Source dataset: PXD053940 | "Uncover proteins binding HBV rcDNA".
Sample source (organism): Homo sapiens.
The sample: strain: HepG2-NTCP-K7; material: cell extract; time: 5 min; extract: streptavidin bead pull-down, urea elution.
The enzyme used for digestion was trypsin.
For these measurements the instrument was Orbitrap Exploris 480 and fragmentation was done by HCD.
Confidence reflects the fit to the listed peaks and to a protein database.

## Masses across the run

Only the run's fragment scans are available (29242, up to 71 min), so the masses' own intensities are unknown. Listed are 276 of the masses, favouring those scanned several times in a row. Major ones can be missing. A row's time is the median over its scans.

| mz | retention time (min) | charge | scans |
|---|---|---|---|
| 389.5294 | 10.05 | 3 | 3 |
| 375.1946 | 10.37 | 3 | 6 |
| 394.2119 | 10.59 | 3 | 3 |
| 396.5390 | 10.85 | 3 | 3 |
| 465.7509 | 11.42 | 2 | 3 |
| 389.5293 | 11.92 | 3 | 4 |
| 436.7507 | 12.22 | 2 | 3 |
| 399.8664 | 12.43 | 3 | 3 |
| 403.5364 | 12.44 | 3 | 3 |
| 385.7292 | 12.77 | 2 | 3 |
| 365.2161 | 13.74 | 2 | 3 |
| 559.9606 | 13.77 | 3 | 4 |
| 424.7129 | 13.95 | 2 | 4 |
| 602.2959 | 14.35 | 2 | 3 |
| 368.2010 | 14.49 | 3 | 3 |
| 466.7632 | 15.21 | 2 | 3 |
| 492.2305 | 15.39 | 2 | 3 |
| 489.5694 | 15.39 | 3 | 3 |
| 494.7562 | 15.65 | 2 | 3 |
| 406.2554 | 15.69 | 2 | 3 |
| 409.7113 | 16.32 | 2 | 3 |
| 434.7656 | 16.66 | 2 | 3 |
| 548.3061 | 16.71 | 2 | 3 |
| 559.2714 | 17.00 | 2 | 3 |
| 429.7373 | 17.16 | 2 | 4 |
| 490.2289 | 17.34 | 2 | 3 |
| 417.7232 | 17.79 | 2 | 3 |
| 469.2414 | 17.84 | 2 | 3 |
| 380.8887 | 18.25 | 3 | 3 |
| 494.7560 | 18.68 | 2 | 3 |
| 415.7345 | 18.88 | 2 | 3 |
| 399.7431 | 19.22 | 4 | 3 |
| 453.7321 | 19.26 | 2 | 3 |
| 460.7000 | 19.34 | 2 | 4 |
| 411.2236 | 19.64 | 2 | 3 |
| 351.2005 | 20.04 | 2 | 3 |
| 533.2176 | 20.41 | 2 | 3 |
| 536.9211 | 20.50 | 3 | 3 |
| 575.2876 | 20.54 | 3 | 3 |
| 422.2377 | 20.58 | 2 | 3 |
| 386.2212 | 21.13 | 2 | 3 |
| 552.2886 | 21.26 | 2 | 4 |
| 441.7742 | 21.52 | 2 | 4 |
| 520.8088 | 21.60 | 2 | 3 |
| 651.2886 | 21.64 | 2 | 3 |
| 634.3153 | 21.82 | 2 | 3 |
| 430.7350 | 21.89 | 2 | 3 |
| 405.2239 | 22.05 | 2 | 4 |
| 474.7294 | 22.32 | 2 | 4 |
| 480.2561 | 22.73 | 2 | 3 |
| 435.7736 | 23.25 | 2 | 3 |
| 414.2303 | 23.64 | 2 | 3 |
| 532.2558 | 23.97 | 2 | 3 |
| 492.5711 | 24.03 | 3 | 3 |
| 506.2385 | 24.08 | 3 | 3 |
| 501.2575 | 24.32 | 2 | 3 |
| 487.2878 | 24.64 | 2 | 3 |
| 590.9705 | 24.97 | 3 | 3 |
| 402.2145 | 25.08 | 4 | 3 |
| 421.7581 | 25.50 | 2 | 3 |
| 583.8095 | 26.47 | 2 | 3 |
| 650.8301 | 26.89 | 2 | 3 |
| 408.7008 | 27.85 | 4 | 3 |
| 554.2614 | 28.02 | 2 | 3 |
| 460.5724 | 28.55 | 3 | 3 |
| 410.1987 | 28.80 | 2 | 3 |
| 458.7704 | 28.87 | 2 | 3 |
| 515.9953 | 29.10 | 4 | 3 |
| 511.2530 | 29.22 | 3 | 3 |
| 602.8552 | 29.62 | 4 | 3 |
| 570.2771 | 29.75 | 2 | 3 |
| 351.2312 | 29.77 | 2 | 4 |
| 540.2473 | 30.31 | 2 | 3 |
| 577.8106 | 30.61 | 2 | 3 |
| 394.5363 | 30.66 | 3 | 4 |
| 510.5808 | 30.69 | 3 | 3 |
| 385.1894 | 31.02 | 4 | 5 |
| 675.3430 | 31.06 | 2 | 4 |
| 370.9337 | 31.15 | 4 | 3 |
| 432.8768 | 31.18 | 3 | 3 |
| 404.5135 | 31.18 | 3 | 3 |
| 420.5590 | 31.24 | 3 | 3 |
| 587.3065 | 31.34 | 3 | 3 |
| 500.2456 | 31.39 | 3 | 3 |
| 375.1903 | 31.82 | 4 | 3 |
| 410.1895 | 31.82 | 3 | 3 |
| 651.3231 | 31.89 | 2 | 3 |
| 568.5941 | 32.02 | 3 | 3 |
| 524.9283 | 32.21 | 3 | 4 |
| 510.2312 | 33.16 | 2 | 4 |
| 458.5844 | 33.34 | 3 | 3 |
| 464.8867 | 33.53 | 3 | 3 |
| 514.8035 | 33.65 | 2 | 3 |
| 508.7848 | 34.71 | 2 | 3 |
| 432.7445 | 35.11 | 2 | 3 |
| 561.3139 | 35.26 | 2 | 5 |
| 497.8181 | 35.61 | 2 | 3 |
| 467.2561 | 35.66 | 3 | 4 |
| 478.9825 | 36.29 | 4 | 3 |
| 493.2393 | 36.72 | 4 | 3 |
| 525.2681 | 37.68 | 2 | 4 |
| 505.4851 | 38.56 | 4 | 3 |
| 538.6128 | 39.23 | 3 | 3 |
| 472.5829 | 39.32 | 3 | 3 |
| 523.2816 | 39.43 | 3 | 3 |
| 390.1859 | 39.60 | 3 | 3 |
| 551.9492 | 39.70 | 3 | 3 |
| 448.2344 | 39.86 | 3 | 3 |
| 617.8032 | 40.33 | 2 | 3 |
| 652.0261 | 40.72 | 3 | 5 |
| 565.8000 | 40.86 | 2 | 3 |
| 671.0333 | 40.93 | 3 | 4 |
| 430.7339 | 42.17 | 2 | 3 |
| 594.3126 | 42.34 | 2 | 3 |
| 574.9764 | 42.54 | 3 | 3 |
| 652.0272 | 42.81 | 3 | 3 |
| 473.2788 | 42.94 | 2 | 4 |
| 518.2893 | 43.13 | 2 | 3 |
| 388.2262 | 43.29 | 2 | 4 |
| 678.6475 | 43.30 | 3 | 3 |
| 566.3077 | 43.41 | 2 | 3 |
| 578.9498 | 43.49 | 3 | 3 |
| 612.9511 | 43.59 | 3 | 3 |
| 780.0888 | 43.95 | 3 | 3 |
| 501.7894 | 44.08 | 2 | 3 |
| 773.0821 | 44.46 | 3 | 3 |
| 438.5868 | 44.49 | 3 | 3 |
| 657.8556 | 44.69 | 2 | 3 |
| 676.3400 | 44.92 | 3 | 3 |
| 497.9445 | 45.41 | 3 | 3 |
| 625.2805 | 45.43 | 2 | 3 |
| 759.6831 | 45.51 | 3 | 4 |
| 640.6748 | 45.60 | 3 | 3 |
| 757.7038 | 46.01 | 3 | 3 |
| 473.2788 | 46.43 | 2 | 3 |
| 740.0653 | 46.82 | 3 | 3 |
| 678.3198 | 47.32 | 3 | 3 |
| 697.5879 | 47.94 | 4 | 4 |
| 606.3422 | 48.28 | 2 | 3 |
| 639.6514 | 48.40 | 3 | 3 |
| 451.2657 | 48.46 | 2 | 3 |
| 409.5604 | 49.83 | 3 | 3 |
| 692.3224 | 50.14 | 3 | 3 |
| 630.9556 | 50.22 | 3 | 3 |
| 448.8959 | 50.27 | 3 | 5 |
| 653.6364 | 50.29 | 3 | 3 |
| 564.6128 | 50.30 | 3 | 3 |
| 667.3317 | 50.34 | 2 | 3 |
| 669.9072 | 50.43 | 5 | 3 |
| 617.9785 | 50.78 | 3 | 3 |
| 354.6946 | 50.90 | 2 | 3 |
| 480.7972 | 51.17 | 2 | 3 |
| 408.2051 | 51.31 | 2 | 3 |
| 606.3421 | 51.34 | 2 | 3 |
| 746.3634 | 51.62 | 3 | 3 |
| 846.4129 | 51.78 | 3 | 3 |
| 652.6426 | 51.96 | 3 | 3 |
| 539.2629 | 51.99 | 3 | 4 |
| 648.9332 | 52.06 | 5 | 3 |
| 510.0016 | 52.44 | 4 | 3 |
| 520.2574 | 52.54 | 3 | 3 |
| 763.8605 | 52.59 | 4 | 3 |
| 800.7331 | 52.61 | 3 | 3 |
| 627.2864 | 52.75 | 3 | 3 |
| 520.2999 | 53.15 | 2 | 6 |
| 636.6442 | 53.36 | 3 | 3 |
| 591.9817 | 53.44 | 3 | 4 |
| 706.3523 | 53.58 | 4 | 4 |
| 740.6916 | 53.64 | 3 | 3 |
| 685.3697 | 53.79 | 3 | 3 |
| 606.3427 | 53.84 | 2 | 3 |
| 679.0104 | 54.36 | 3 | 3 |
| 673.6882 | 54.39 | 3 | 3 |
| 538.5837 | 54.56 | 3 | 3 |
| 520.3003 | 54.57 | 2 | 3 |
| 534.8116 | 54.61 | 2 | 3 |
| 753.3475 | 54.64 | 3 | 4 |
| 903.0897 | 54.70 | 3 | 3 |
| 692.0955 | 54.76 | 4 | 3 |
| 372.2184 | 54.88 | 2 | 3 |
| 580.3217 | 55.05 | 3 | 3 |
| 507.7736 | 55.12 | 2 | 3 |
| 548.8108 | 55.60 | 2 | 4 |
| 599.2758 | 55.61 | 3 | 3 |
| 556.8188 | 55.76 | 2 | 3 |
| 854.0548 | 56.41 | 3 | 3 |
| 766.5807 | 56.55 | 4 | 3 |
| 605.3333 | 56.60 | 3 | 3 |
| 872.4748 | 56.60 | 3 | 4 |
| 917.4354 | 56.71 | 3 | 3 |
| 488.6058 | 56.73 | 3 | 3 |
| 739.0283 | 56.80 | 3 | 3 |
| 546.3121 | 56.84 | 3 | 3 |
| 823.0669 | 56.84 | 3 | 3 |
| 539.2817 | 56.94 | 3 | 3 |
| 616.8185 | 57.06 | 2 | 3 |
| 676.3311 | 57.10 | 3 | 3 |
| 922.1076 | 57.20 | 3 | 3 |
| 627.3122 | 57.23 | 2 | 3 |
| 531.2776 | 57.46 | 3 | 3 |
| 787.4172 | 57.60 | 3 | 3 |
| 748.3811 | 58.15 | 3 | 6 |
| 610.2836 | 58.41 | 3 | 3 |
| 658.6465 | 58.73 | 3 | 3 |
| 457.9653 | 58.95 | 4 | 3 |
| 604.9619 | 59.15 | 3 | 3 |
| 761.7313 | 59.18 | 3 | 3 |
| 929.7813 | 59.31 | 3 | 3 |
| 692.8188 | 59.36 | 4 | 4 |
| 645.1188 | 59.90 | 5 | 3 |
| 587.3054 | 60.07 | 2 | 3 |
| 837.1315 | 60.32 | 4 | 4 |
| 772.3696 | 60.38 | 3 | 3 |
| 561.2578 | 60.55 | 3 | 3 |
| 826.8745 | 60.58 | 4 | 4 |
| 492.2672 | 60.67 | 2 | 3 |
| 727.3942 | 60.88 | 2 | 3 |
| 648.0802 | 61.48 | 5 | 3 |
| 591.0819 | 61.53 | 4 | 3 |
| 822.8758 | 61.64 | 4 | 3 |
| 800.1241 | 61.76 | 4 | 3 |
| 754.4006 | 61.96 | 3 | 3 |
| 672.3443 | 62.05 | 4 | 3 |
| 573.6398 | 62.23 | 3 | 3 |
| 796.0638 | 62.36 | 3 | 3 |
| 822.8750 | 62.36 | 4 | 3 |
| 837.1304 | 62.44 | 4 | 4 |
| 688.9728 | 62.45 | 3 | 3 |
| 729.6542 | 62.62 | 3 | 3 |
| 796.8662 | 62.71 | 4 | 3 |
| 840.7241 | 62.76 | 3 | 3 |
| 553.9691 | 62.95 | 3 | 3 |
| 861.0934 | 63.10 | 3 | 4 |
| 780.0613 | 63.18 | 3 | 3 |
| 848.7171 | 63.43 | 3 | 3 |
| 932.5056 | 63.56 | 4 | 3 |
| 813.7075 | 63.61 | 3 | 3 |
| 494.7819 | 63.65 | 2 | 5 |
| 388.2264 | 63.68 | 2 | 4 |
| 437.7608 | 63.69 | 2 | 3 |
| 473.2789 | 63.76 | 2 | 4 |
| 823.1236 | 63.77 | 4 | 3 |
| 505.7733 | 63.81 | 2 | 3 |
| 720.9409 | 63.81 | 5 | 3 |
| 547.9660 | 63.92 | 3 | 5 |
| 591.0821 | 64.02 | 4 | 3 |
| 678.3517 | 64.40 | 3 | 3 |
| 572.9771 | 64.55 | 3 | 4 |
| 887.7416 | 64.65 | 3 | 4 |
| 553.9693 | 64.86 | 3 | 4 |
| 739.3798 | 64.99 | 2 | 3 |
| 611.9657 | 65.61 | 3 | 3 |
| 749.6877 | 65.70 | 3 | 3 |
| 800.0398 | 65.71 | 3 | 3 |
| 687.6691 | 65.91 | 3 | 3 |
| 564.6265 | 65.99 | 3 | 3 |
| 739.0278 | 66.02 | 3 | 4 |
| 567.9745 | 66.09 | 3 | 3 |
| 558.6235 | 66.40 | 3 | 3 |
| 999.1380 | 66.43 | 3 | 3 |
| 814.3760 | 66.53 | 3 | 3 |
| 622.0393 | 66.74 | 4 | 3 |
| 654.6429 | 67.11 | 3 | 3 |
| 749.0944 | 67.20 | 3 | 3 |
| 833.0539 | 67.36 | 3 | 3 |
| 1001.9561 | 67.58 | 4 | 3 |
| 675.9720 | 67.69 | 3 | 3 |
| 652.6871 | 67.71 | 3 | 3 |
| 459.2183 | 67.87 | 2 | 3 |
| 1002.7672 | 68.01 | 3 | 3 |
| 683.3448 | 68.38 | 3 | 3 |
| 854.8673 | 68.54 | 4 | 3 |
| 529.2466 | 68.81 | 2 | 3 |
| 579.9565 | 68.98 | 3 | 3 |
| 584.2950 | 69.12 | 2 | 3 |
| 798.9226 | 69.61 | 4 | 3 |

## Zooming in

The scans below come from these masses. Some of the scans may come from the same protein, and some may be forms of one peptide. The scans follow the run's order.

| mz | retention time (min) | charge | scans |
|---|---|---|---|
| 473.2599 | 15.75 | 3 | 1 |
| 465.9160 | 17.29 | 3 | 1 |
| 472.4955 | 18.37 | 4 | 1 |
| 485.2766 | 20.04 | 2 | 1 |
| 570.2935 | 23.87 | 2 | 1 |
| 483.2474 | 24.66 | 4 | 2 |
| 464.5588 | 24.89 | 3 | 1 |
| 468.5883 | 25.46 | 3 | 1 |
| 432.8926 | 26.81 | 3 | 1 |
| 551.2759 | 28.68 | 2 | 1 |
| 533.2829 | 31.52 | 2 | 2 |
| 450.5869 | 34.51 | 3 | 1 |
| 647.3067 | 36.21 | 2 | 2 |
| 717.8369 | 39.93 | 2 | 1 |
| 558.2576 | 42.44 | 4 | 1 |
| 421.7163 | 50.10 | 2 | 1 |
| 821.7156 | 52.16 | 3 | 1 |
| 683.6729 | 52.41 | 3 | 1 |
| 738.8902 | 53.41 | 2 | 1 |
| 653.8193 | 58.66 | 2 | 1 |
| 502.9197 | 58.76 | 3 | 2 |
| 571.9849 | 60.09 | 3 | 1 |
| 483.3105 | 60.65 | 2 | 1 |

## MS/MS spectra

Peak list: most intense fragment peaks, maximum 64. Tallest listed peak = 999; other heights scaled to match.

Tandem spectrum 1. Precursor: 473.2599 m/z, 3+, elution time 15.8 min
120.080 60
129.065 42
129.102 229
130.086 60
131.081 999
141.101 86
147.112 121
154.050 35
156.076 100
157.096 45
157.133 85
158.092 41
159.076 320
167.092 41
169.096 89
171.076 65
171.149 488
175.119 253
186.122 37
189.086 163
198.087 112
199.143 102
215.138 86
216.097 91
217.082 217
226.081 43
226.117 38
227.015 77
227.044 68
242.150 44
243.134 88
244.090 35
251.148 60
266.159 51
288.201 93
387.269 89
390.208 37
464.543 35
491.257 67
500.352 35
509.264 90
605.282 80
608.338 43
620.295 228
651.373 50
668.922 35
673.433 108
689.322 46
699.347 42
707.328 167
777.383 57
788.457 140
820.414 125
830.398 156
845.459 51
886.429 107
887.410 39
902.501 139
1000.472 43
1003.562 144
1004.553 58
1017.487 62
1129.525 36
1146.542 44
Interpreted peaks: 158.092 y_1-NH3, 171.149 a_2, 175.119 y_1, 199.143 b_2, 288.201 y_2, 387.269 y_3, 673.433 y_5, 788.457 y_6, 902.501 y_7
Plausible peptides:
#1 VVSETNDTK(+57.02)VLR, probability 0.70
#2 another sequence or form, probability 0.30
From: Keratin, type I cytoskeletal 18 (KRT18, P05783) (or a close relative), if the peptide is right

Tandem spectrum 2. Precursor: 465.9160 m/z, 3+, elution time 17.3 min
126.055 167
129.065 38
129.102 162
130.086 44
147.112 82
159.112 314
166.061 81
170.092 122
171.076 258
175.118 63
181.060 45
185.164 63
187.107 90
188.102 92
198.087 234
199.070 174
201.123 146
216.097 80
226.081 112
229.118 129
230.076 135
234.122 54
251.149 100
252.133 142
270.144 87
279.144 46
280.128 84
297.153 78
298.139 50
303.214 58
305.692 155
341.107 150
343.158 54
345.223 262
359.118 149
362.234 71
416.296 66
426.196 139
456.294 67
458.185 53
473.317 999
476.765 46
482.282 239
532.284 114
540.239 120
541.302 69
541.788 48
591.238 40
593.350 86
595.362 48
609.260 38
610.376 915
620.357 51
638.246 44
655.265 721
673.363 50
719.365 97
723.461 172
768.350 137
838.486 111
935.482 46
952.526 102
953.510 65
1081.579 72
Interpreted peaks: 129.102 y_1-H2O, 130.086 y_1-NH3, 147.112 y_1, 159.112 int SV-CO, 187.107 int SV, 188.102 a_2, 198.087 b_2-H2O, 199.070 b_2-NH3, 201.123 int VE-CO, 216.097 b_2, 229.118 int VE, 230.076 int ND, 251.149 int IH, 297.153 b_3-H2O, 298.139 b_3-NH3, 303.214 y_2, 305.692 y_5^2, 341.107 int END-H2O, 343.158 int VEN, 359.118 int END, 362.234 y_6^2, 416.296 y_3, 426.196 b_4-H2O, 456.294 y_4-NH3, 458.185 int VEND, 473.317 y_4, 476.765 y_8^2, 532.284 y_9-H2O^2, 540.239 b_5-H2O, 593.350 y_5-NH3, 610.376 y_5, 655.265 b_6-H2O, 723.461 y_6, 768.350 b_7-H2O, 838.486 y_7, 952.526 y_8, 1081.579 y_9
Plausible peptides:
#1 QSVENDIHGLRK, probability 0.99
From: Keratin, type I cytoskeletal 18 (KRT18, P05783) (or a close relative)

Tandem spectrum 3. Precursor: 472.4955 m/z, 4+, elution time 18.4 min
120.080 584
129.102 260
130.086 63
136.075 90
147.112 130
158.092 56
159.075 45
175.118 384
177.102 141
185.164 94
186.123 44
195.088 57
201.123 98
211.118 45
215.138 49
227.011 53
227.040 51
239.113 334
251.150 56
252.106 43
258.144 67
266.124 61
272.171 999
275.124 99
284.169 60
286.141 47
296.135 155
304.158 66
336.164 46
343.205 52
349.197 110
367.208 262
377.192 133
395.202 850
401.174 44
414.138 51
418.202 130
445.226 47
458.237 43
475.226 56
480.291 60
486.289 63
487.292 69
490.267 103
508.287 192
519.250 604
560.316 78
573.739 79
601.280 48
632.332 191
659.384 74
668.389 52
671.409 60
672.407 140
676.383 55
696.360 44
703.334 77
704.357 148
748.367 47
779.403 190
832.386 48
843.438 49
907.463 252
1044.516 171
Interpreted peaks: 120.080 F immonium, 158.092 y_1-NH3, 159.075 int TG, 175.118 y_1, 211.118 a_2, 215.138 int IT, 239.113 b_2, 258.144 int TGV, 266.124 int HQ, 275.124 int HH, 296.135 b_3, 304.158 y_2, 336.164 int PTH, 367.208 a_4, 377.192 b_4-H2O, 395.202 b_4, 401.174 y_3-NH3, 418.202 y_3, 445.226 y_7-H2O^2, 480.291 a_5, 490.267 int QFIT, 508.287 b_5, 519.250 y_4, 601.280 int PTHHQ, 632.332 y_5, 779.403 y_6, 843.438 b_8, 907.463 y_7, 1044.516 y_8
Plausible peptides:
#1 HTGVIPTHHQFITNER, probability 0.99
From: Sorbin and SH3 domain-containing protein 1 (SORBS1, Q9BX66)

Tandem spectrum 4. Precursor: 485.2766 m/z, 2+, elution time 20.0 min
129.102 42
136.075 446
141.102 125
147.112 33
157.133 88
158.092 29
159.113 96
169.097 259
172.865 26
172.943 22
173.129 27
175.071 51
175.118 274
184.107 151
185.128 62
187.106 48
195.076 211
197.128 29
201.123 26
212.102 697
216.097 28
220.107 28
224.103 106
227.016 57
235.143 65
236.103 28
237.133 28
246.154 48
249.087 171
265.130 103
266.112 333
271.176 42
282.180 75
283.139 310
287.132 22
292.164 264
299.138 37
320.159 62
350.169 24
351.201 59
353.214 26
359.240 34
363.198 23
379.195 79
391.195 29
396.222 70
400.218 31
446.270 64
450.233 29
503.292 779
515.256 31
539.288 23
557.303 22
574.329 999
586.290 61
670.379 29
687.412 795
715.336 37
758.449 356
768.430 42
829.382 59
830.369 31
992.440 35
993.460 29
Interpreted peaks: 141.102 int PA-CO, 157.133 int AL-CO, 158.092 y_1-NH3, 169.097 int PA, 175.118 y_1, 184.107 a_2, 185.128 int AL, 195.076 b_2-NH3, 212.102 b_2, 216.097 int AGS, 265.130 b_3-H2O, 266.112 b_3-NH3, 271.176 y_2-NH3, 282.180 int PAL, 283.139 b_3, 287.132 int AGSA, 353.214 int PALA, 359.240 y_3, 379.195 b_4-NH3, 396.222 b_4, 446.270 y_4, 450.233 b_5-NH3, 503.292 y_5, 557.303 y_6-NH3, 574.329 y_6, 687.412 y_7, 758.449 y_8
Plausible peptides:
#1 NPALAGSAIR, probability 0.99
From: Paternally-expressed gene 3 protein (PEG3, Q9GZU2)

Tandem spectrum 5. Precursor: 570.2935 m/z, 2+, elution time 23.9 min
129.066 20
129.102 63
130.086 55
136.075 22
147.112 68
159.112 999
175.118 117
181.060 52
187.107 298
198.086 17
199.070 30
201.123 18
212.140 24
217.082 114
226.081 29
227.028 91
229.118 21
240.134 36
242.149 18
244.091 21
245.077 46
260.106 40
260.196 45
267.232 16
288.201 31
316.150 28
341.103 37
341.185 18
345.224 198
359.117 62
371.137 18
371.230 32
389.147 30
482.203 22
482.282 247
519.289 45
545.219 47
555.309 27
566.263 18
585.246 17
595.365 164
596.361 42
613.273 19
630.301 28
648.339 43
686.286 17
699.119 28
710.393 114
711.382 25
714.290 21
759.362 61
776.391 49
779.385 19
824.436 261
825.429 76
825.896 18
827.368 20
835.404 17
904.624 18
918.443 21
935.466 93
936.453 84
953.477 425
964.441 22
Interpreted peaks: 159.112 a_2, 175.118 y_1, 187.107 b_2, 201.123 int VE-CO, 226.081 int EN-H2O, 229.118 int VE, 244.091 int EN, 288.201 y_2, 316.150 b_3, 345.224 y_3, 359.117 int END, 482.282 y_4, 545.219 b_5, 595.365 y_5, 710.393 y_6, 824.436 y_7, 935.466 y_8-H2O, 936.453 y_8-NH3, 953.477 y_8
Plausible peptides:
#1 SVENDIHGLR, probability 0.99
From: Keratin, type I cytoskeletal 18 (KRT18, P05783) (or a close relative)

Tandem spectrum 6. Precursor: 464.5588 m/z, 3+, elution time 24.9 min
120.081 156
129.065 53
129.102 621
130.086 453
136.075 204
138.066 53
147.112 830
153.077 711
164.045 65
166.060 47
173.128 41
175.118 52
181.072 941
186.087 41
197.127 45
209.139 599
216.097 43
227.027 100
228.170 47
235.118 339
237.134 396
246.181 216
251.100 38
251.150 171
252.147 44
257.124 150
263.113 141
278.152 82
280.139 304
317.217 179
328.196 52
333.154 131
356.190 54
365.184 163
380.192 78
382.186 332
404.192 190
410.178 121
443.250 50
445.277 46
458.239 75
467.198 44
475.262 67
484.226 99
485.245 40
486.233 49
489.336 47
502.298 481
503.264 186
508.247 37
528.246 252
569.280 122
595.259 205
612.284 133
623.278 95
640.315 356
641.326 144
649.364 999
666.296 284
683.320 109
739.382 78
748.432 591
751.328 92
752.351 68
Interpreted peaks: 129.102 y_1-H2O, 130.086 y_1-NH3, 136.075 Y immonium, 147.112 y_1, 251.150 b_2, 278.152 y_2, 365.184 y_3, 380.192 b_3, 508.247 b_4, 528.246 y_4, 623.278 b_5, 641.326 y_5, 751.328 b_6, 752.351 y_6-NH3
Plausible peptides:
#1 IHEQDQLYSMK, probability 0.99
From: Paternally-expressed gene 3 protein (PEG3, Q9GZU2)

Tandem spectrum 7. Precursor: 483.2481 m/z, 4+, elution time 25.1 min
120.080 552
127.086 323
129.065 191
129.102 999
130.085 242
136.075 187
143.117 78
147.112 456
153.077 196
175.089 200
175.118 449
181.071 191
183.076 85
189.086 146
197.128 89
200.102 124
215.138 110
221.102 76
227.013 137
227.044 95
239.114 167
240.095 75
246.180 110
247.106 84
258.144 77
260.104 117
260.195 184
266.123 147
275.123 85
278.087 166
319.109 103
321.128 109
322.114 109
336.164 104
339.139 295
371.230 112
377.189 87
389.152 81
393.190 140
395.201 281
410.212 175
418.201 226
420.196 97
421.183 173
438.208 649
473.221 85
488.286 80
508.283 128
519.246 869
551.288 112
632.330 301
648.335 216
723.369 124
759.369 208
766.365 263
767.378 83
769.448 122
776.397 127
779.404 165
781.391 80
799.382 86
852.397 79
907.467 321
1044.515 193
Relative to scan 3, the neutral mass is about 43.01 Da heavier. The peaks in common include scan 3's y_1, y_3, y_4, y_5, y_6, y_7 and y_8. Moved by the same mass: scan 3's b_3 to 339.139, b_4 to 438.208, b_5 to 551.288.
Interpreted peaks: 120.080 F immonium, 153.077 a_1, 175.118 y_1, 181.071 b_1, 258.144 int TGV, 321.128 b_3-H2O, 336.164 int PTH, 339.139 b_3, 410.212 a_4, 418.201 y_3, 420.196 b_4-H2O, 438.208 b_4, 473.221 int PTHH, 519.246 y_4, 551.288 b_5, 632.330 y_5, 648.335 b_6, 779.404 y_6, 907.467 y_7, 1044.515 y_8
Plausible peptides:
#1 (+43.01)-HTGVIPTHHQFITNER, probability 0.80
#2 another sequence or form, probability 0.20
From: Sorbin and SH3 domain-containing protein 1 (SORBS1, Q9BX66), if the peptide is right

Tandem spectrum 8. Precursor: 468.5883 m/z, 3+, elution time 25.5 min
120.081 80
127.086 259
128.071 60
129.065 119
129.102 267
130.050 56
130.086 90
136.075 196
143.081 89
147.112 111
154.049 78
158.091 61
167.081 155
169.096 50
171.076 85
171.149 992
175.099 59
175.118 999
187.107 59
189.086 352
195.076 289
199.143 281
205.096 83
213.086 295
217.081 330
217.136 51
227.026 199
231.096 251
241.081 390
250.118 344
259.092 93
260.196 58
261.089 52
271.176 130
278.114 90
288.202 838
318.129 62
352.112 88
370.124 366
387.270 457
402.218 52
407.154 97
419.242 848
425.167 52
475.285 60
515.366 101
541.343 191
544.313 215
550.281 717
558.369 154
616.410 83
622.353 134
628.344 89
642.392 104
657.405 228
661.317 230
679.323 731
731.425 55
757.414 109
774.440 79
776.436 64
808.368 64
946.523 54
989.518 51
Interpreted peaks: 158.091 y_1-NH3, 171.149 a_2, 175.118 y_1, 199.143 b_2, 271.176 y_2-NH3, 288.202 y_2, 318.129 int SET, 387.270 y_3, 541.343 y_4-NH3, 558.369 y_4, 642.392 y_5-NH3, 757.414 y_6-NH3, 774.440 y_6
Plausible peptides:
#1 VVSETNDTK(+43.01)VLR, probability 0.90
From: Keratin, type I cytoskeletal 18 (KRT18, P05783) (or a close relative)

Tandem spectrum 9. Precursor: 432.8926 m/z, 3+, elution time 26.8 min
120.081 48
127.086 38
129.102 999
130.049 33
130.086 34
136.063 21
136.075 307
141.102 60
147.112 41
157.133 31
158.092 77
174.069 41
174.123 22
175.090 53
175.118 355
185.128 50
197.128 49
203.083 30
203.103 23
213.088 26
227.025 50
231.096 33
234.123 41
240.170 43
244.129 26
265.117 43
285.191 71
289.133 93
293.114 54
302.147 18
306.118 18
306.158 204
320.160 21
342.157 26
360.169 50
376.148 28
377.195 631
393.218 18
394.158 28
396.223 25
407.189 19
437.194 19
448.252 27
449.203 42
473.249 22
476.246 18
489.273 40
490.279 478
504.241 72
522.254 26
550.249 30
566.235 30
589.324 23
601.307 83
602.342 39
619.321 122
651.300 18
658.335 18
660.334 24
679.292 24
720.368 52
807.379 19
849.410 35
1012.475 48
Interpreted peaks: 129.102 a_1, 136.075 Y immonium, 157.133 int LA-CO, 158.092 y_1-NH3, 175.090 int AM-CO, 175.118 y_1, 185.128 int LA, 203.083 int AM, 203.103 int ET-CO, 213.088 int ET-H2O, 231.096 int ET, 265.117 int YE-CO, 285.191 b_2, 289.133 y_2-NH3, 293.114 int YE, 306.158 y_2, 360.169 y_3-NH3, 376.148 int YET-H2O, 377.195 y_3, 394.158 int YET, 448.252 b_3, 473.249 y_4-NH3, 490.279 y_4, 522.254 int KYET, 601.307 y_5-H2O, 619.321 y_5, 660.334 b_5-H2O, 720.368 y_6, 807.379 b_6, 849.410 y_7, 1012.475 y_8
Plausible peptides:
#1 (+57.02)-VKYETELAMR, probability 0.65
#2 VK(+57.02)YETELAMR, probability 0.05
#3 another sequence or form, probability 0.30
From: Keratin, type I cytoskeletal 18 (KRT18, P05783) (or a close relative), if the peptide is right

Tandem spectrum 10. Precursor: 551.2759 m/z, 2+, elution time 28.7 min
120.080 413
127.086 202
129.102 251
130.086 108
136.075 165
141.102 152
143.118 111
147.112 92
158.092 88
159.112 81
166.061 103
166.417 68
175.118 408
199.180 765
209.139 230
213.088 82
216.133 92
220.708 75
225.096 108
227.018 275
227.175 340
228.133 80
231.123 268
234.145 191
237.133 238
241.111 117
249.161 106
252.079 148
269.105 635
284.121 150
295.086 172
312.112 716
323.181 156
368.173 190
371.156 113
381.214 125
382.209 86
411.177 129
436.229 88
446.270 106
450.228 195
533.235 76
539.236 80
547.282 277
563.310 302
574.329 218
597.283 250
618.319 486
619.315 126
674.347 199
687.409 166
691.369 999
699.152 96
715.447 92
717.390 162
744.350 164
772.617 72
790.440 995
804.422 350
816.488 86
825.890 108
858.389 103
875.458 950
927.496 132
Interpreted peaks: 158.092 y_1-NH3, 175.118 y_1, 312.112 b_2, 411.177 b_3, 450.228 y_4, 539.236 b_4, 563.310 y_5, 674.347 y_6-NH3, 691.369 y_6, 790.440 y_7, 927.496 y_8
Plausible peptides:
#1 (+43.01)-MHVQLSTSR, probability 0.85
#2 another sequence or form, probability 0.15
From: RNA-binding protein 4 (RBM4, Q9BWF3) (or a close relative)

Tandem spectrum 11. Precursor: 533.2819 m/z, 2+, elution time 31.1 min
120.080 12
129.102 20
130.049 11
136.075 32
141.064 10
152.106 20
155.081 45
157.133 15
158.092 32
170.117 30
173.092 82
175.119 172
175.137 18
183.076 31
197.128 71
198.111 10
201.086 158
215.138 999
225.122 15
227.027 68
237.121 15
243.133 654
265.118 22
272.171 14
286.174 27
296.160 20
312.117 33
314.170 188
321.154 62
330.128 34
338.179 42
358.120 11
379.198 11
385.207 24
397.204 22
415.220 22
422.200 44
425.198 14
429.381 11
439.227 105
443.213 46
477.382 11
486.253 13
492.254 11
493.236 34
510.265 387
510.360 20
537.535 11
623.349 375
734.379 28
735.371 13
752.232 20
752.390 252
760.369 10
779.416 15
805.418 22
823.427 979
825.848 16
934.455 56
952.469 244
Interpreted peaks: 136.075 Y immonium, 155.081 int AT-H2O, 158.092 y_1-NH3, 173.092 int AT, 175.119 y_1, 183.076 int EA-H2O, 201.086 int EA, 215.138 a_2, 225.122 b_2-H2O, 237.121 int TY-CO, 243.133 b_2, 265.118 int TY, 286.174 a_3, 296.160 b_3-H2O, 312.117 int EAE-H2O, 314.170 b_3, 321.154 y_2-NH3, 330.128 int EAE, 338.179 y_2, 385.207 int AEIA, 415.220 a_4, 422.200 y_3-NH3, 425.198 b_4-H2O, 439.227 y_3, 443.213 b_4, 492.254 y_4-H2O, 493.236 y_4-NH3, 510.265 y_4, 623.349 y_5, 734.379 y_6-H2O, 735.371 y_6-NH3, 752.390 y_6, 805.418 y_7-H2O, 823.427 y_7, 934.455 y_8-H2O, 952.469 y_8
Plausible peptides:
#1 LEAEIATYR, probability 0.99
From: Keratin, type I cytoskeletal 18 (KRT18, P05783) (or a close relative)

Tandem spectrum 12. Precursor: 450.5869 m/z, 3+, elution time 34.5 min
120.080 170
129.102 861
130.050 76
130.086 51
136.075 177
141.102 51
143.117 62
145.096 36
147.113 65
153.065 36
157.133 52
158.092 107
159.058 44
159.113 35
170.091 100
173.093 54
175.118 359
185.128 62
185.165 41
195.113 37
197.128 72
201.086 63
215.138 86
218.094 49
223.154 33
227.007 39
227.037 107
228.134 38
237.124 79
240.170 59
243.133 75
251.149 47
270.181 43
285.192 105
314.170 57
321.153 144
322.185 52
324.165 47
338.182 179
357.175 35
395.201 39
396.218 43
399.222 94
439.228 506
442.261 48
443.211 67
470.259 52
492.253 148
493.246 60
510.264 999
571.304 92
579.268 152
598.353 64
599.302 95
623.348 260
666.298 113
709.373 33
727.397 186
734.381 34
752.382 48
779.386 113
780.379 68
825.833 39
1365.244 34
Compared with scan 11, this peptide measures about 284.19 Da heavier. Shared peaks include scan 11's y_1, y_2, y_3, y_4 and y_5. Moved by the same mass: scan 11's b_3 to 598.353 (b_5 here), b_4 to 727.397 (b_6 here).
Interpreted peaks: 129.102 a_1, 136.075 Y immonium, 145.096 int AT-CO, 157.133 int IA-CO, 158.092 y_1-NH3, 173.093 int AT, 175.118 y_1, 185.128 int IA, 201.086 int EA, 215.138 int LE-CO, 243.133 int LE, 285.192 b_2, 314.170 int LEA, 321.153 y_2-NH3, 338.182 y_2, 439.228 y_3, 442.261 int KLEA, 443.211 int LEAE, 492.253 y_4-H2O, 510.264 y_4, 598.353 b_5, 623.348 y_5, 727.397 b_6, 734.381 y_6-H2O
Plausible peptides:
#1 (+57.02)-VKLEAEIATYR, probability 0.70
#2 another sequence or form, probability 0.30
From: Keratin, type I cytoskeletal 18 (KRT18, P05783) (or a close relative), if the peptide is right

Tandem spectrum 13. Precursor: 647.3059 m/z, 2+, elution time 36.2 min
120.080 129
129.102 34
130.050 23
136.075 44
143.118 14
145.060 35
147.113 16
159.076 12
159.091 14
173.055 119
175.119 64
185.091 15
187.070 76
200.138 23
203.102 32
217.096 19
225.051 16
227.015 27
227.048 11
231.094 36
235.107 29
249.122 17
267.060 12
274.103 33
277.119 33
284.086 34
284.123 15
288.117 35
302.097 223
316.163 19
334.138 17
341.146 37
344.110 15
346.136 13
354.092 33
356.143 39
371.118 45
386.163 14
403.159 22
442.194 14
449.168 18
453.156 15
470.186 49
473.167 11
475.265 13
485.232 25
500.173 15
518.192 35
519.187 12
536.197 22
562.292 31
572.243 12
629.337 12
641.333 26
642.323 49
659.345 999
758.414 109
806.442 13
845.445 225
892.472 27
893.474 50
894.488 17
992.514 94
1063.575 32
Interpreted peaks: 120.080 F immonium, 145.060 a_2, 159.076 int GE-CO, 173.055 b_2, 175.119 y_1, 185.091 int PS, 187.070 int GE, 217.096 int FS-H2O, 235.107 int FS, 249.122 int EF-CO, 274.103 a_3, 277.119 int EF, 284.086 b_3-H2O, 302.097 b_3, 334.138 int GEF, 386.163 int PSSN, 449.168 b_4, 475.265 y_4, 485.232 int PSSNV, 518.192 b_5-H2O, 536.197 b_5, 562.292 y_5, 641.333 y_6-H2O, 642.323 y_6-NH3, 659.345 y_6, 758.414 y_7, 845.445 y_8, 992.514 y_9
Plausible peptides:
#1 DGEFSVPSSNVR, probability 0.99
From: Paternally-expressed gene 3 protein (PEG3, Q9GZU2)

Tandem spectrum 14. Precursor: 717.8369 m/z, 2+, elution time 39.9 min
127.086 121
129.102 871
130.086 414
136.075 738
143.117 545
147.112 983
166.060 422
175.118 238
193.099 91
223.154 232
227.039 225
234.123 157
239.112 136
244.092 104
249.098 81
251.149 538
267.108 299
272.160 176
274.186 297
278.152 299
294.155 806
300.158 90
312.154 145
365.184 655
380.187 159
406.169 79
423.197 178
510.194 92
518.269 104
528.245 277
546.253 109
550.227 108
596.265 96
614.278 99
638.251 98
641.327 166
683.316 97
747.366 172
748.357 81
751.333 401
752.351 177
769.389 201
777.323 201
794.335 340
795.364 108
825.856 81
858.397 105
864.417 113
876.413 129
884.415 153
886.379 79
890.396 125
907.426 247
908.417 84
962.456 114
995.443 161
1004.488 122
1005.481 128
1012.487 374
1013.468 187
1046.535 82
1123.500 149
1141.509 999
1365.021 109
Relative to scan 6, the neutral mass is about 43.00 Da heavier. Shared peaks include scan 6's y_1, y_2, y_3, y_4 and y_5. Shifted by that mass: scan 6's b_2 to 294.155, b_3 to 423.197, b_6 to 794.335.
Interpreted peaks: 129.102 a_1, 130.086 y_1-NH3, 136.075 Y immonium, 147.112 y_1, 239.112 int HE-CO, 244.092 int QD, 249.098 int HE-H2O, 267.108 int HE, 278.152 y_2, 294.155 b_2, 365.184 y_3, 423.197 b_3, 510.194 int HEQD, 528.245 y_4, 641.327 y_5, 752.351 y_6-NH3, 769.389 y_6, 777.323 b_6-NH3, 794.335 b_6, 884.415 y_7, 890.396 b_7-NH3, 907.426 b_7, 995.443 y_8-NH3, 1012.487 y_8, 1123.500 y_9-H2O, 1141.509 y_9
Plausible peptides:
#1 (+43.01)-IHEQDQLYSMK, probability 0.85
#2 another sequence or form, probability 0.15
From: Paternally-expressed gene 3 protein (PEG3, Q9GZU2)

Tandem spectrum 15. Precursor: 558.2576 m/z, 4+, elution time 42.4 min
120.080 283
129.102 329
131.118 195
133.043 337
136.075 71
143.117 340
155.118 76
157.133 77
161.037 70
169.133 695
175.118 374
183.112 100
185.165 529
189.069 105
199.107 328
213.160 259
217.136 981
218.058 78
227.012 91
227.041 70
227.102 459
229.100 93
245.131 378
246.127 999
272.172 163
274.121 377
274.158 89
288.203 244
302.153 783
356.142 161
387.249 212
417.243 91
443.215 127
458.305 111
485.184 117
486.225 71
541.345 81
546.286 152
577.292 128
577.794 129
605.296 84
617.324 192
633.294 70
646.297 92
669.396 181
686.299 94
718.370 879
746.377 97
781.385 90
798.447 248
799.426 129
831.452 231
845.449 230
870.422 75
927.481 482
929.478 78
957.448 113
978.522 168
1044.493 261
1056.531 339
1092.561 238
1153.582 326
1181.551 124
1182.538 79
Interpreted peaks: 120.080 F immonium, 133.043 a_1, 175.118 y_1, 246.127 a_2, 274.121 b_2, 443.215 y_3, 686.299 y_5, 781.385 y_6-H2O, 870.422 y_7, 957.448 y_8, 1044.493 y_9, 1181.551 y_10
Plausible peptides:
#1 C(+57.02)LLC(+57.02)GQGFIHSSALNEHMR, probability 0.90
From: Paternally-expressed gene 3 protein (PEG3, Q9GZU2)

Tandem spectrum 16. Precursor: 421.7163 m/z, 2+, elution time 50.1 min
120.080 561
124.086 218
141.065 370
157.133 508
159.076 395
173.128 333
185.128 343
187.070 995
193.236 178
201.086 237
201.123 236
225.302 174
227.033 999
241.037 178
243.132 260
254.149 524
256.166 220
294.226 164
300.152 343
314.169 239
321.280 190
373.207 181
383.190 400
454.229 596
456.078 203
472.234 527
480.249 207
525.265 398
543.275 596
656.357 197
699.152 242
Interpreted peaks: 159.076 a_2, 187.070 b_2, 300.152 b_3, 525.265 y_5-H2O, 543.275 y_5, 656.357 y_6
Plausible peptides:
#1 ADLDSPPK, probability 0.75
#2 another sequence or form, probability 0.25
From: Conserved oligomeric Golgi complex subunit 4 (COG4, Q9H9E3), if the peptide is right

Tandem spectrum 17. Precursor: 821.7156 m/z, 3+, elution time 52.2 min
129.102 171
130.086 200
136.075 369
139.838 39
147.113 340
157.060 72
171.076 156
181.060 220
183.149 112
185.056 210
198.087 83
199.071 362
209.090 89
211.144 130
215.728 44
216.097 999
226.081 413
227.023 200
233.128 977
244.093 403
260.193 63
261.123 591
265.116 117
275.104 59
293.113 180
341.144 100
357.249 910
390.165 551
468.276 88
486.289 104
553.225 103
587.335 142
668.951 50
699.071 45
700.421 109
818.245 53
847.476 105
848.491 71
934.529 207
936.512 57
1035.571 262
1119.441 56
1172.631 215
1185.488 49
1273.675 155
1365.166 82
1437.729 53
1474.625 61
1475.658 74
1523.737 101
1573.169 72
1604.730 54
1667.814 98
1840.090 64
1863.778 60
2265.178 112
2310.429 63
Interpreted peaks: 129.102 y_1-H2O, 130.086 y_1-NH3, 136.075 Y immonium, 147.113 y_1, 183.149 int PL-CO, 211.144 int PL, 216.097 a_2, 226.081 b_2-H2O, 233.128 int PY-CO, 244.093 b_2, 260.193 y_2, 261.123 int PY, 265.116 int YT, 275.104 int YE-H2O, 293.113 int YE, 341.144 b_3, 357.249 y_3, 390.165 int EPY, 468.276 y_4-H2O, 486.289 y_4, 553.225 int PYEY, 587.335 y_5, 700.421 y_6, 847.476 y_7, 934.529 y_8, 1035.571 y_9, 1172.631 y_10, 1273.675 y_11, 1667.814 y_15
Plausible peptides:
#1 NEPYEYGSSYTHTSFLTEPLK, probability 0.99
From: Paternally-expressed gene 3 protein (PEG3, Q9GZU2)

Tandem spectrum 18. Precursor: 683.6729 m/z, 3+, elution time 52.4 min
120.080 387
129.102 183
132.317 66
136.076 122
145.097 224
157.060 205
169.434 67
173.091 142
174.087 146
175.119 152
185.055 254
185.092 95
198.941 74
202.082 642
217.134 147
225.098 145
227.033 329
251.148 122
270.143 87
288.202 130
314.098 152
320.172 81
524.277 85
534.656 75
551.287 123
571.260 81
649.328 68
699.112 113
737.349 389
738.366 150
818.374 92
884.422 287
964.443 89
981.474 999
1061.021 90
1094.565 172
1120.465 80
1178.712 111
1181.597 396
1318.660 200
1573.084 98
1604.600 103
Interpreted peaks: 120.080 F immonium, 174.087 a_2, 175.119 y_1, 185.055 b_2-NH3, 202.082 b_2, 225.098 int HS, 251.148 int IH, 314.098 b_3-NH3, 551.287 y_4, 737.349 y_6, 884.422 y_7, 964.443 y_8-NH3, 981.474 y_8, 1094.565 y_9, 1181.597 y_10, 1318.660 y_11
Plausible peptides:
#1 SNETSVIHSLPFGEQTFR, probability 0.99
From: Paternally-expressed gene 3 protein (PEG3, Q9GZU2)

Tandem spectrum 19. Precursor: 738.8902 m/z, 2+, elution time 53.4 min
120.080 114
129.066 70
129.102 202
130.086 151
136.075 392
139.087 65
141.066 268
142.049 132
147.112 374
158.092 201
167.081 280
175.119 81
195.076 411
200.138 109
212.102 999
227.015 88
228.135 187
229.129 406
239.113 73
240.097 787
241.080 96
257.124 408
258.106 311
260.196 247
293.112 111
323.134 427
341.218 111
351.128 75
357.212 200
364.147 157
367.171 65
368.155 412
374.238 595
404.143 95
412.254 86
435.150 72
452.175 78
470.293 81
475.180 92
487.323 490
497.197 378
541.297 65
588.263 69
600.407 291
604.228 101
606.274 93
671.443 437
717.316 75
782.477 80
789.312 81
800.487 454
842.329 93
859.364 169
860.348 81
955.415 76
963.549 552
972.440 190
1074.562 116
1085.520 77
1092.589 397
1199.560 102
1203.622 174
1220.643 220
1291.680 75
Interpreted peaks: none made
Plausible peptides: no confident match

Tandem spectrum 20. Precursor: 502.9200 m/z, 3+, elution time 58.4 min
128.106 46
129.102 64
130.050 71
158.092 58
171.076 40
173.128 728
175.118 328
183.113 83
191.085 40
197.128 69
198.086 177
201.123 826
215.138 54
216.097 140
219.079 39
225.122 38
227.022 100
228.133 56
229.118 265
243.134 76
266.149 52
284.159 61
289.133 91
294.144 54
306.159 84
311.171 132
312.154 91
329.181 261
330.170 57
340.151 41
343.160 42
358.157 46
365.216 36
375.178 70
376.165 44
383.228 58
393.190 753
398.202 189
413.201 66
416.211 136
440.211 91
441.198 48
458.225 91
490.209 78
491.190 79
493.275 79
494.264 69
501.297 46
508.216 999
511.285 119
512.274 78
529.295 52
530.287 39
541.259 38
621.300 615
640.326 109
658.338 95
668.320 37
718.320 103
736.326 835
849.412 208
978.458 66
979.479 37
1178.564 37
Interpreted peaks: 158.092 y_1-NH3, 173.128 a_2, 175.118 y_1, 183.113 b_2-H2O, 191.085 int SM-CO, 198.086 int QS-H2O, 201.123 b_2, 215.138 int LE-CO, 216.097 int QS, 219.079 int SM, 225.122 int LE-H2O, 228.133 int VQ, 229.118 int ID, 243.134 int LE, 289.133 y_2-NH3, 306.159 y_2, 311.171 b_3-H2O, 312.154 b_3-NH3, 329.181 b_3, 340.151 int EID-H2O, 358.157 int EID, 375.178 y_3-H2O, 376.165 y_3-NH3, 393.190 y_3, 398.202 b_4-H2O, 416.211 b_4, 458.225 int QSLE, 490.209 y_4-H2O, 491.190 y_4-NH3, 508.216 y_4, 511.285 b_5-H2O, 512.274 b_5-NH3, 529.295 b_5, 621.300 y_5, 640.326 b_6-H2O, 658.338 b_6, 718.320 y_6-H2O, 736.326 y_6, 849.412 y_7, 978.458 y_8, 1178.564 y_10
Plausible peptides:
#1 TVQSLEIDLDSMR, probability 0.99
From: Keratin, type I cytoskeletal 18 (KRT18, P05783) (or a close relative)

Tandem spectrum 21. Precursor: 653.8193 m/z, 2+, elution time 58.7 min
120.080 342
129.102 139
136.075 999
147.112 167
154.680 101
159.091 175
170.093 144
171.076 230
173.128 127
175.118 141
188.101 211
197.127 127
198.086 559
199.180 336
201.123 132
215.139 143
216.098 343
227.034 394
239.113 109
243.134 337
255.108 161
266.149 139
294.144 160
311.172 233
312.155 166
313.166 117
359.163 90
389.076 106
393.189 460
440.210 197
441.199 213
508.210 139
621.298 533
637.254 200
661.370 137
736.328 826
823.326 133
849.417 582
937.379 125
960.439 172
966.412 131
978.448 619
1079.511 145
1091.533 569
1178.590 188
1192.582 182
Against scan 20, this peptide measures about 200.11 Da lighter. Recurring here: scan 20's y_1, y_3, y_4, y_5, y_6, y_7, y_8 and y_10. Moved by the same mass: that scan's b_4 to 216.098 (b_2 here).
Interpreted peaks: 173.128 int SL-CO, 175.118 y_1, 188.101 a_2, 198.086 b_2-H2O, 201.123 int SL, 215.139 int LE-CO, 216.098 b_2, 243.134 int LE, 311.172 b_3-H2O, 312.155 b_3-NH3, 393.189 y_3, 440.210 b_4-H2O, 441.199 b_4-NH3, 508.210 y_4, 621.298 y_5, 736.328 y_6, 849.417 y_7, 960.439 y_8-H2O, 978.448 y_8, 1091.533 y_9, 1178.590 y_10
Plausible peptides:
#1 QSLEIDLDSMR, probability 0.99
From: Keratin, type I cytoskeletal 18 (KRT18, P05783) (or a close relative)

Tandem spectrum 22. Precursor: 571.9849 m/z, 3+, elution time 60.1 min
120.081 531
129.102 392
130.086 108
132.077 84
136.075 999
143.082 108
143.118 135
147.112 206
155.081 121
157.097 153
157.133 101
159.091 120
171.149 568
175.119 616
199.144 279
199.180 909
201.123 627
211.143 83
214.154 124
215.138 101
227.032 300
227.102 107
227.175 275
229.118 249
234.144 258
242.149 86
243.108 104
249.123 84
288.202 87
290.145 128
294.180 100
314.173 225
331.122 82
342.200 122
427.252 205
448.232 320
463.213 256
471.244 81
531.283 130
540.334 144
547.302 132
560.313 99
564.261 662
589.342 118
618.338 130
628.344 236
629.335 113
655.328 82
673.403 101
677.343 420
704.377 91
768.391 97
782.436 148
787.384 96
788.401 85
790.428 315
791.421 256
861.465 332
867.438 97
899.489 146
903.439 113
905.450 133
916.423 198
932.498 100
Interpreted peaks: 129.102 y_1-H2O, 130.086 y_1-NH3, 147.112 y_1, 171.149 a_2, 199.144 b_2, 234.144 y_2, 314.173 b_3, 331.122 int TND, 342.200 int DLL, 427.252 b_4, 463.213 y_4, 540.334 b_5, 564.261 y_5, 677.343 y_6, 782.436 b_7, 790.428 y_7, 861.465 y_8, 932.498 y_9
Plausible peptides:
#1 VVDLLNQAALITNDSK, probability 0.99
From: Symplekin (SYMPK, Q92797)

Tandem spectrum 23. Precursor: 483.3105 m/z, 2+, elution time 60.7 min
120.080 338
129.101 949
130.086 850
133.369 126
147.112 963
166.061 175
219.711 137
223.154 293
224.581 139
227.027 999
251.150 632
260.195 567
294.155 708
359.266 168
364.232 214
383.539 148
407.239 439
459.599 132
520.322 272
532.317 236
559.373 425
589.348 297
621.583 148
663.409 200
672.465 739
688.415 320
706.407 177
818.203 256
Interpreted peaks: 129.101 a_1, 130.086 y_1-NH3, 147.112 y_1, 223.154 int HL-CO, 251.150 int HL, 260.195 y_2, 294.155 b_2, 359.266 y_3, 364.232 int HLL, 407.239 b_3, 520.322 b_4, 589.348 b_5-H2O, 672.465 y_6, 688.415 b_6-H2O
Plausible peptides:
#1 (+43.01)-LHLLSVLK, probability 0.90
From: Symplekin (SYMPK, Q92797)

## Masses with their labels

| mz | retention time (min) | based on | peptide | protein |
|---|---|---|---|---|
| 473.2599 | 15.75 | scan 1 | VVSETNDTK(+57.02)VLR (uncertain) | KRT18 (or a close relative), if the peptide is right |
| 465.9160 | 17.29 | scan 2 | QSVENDIHGLRK | KRT18 (or a close relative) |
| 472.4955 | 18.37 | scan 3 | HTGVIPTHHQFITNER | SORBS1 |
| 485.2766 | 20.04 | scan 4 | NPALAGSAIR | PEG3 |
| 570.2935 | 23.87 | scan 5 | SVENDIHGLR | KRT18 (or a close relative) |
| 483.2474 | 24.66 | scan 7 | (+43.01)-HTGVIPTHHQFITNER (uncertain) | SORBS1, if the peptide is right |
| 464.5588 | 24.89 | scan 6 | IHEQDQLYSMK | PEG3 |
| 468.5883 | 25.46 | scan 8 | VVSETNDTK(+43.01)VLR | KRT18 (or a close relative) |
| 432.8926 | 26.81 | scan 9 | (+57.02)-VKYETELAMR (uncertain) | KRT18 (or a close relative), if the peptide is right |
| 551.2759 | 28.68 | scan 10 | (+43.01)-MHVQLSTSR | RBM4 (or a close relative) |
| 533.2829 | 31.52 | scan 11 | LEAEIATYR | KRT18 (or a close relative) |
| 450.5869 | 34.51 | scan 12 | (+57.02)-VKLEAEIATYR (uncertain) | KRT18 (or a close relative), if the peptide is right |
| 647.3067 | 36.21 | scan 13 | DGEFSVPSSNVR | PEG3 |
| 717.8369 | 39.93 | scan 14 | (+43.01)-IHEQDQLYSMK | PEG3 |
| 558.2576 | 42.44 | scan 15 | C(+57.02)LLC(+57.02)GQGFIHSSALNEHMR | PEG3 |
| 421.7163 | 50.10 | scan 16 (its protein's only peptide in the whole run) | ADLDSPPK (uncertain) | COG4, if the peptide is right (rests on one peptide) |
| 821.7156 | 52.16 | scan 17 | NEPYEYGSSYTHTSFLTEPLK | PEG3 |
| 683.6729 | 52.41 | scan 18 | SNETSVIHSLPFGEQTFR | PEG3 |
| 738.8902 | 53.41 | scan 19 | unassigned | - |
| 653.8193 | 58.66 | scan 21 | QSLEIDLDSMR | KRT18 (or a close relative) |
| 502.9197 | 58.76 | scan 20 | TVQSLEIDLDSMR | KRT18 (or a close relative) |
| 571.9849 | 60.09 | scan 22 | VVDLLNQAALITNDSK | SYMPK |
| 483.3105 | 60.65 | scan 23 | (+43.01)-LHLLSVLK | SYMPK |

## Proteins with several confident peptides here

- Scans 2, 5, 8, 11, 20 and 21: 6 peptides of Keratin, type I cytoskeletal 18 (KRT18, P05783). These scans cover residues 176-187, 302-314, 373-381 and 418-429 of its 430 residues. Scans 1, 9 and 12 may belong here too.
- Scans 4, 6, 13, 14, 15, 17 and 18: 6 peptides of Paternally-expressed gene 3 protein (PEG3, Q9GZU2). These scans cover residues 919-930, 946-963, 1184-1194, 1217-1245 and 1306-1326 of its 1588 residues.
- Scans 22 and 23: 2 peptides of Symplekin (SYMPK, Q92797). These scans cover residues 36-51 and 303-310 of its 1274 residues.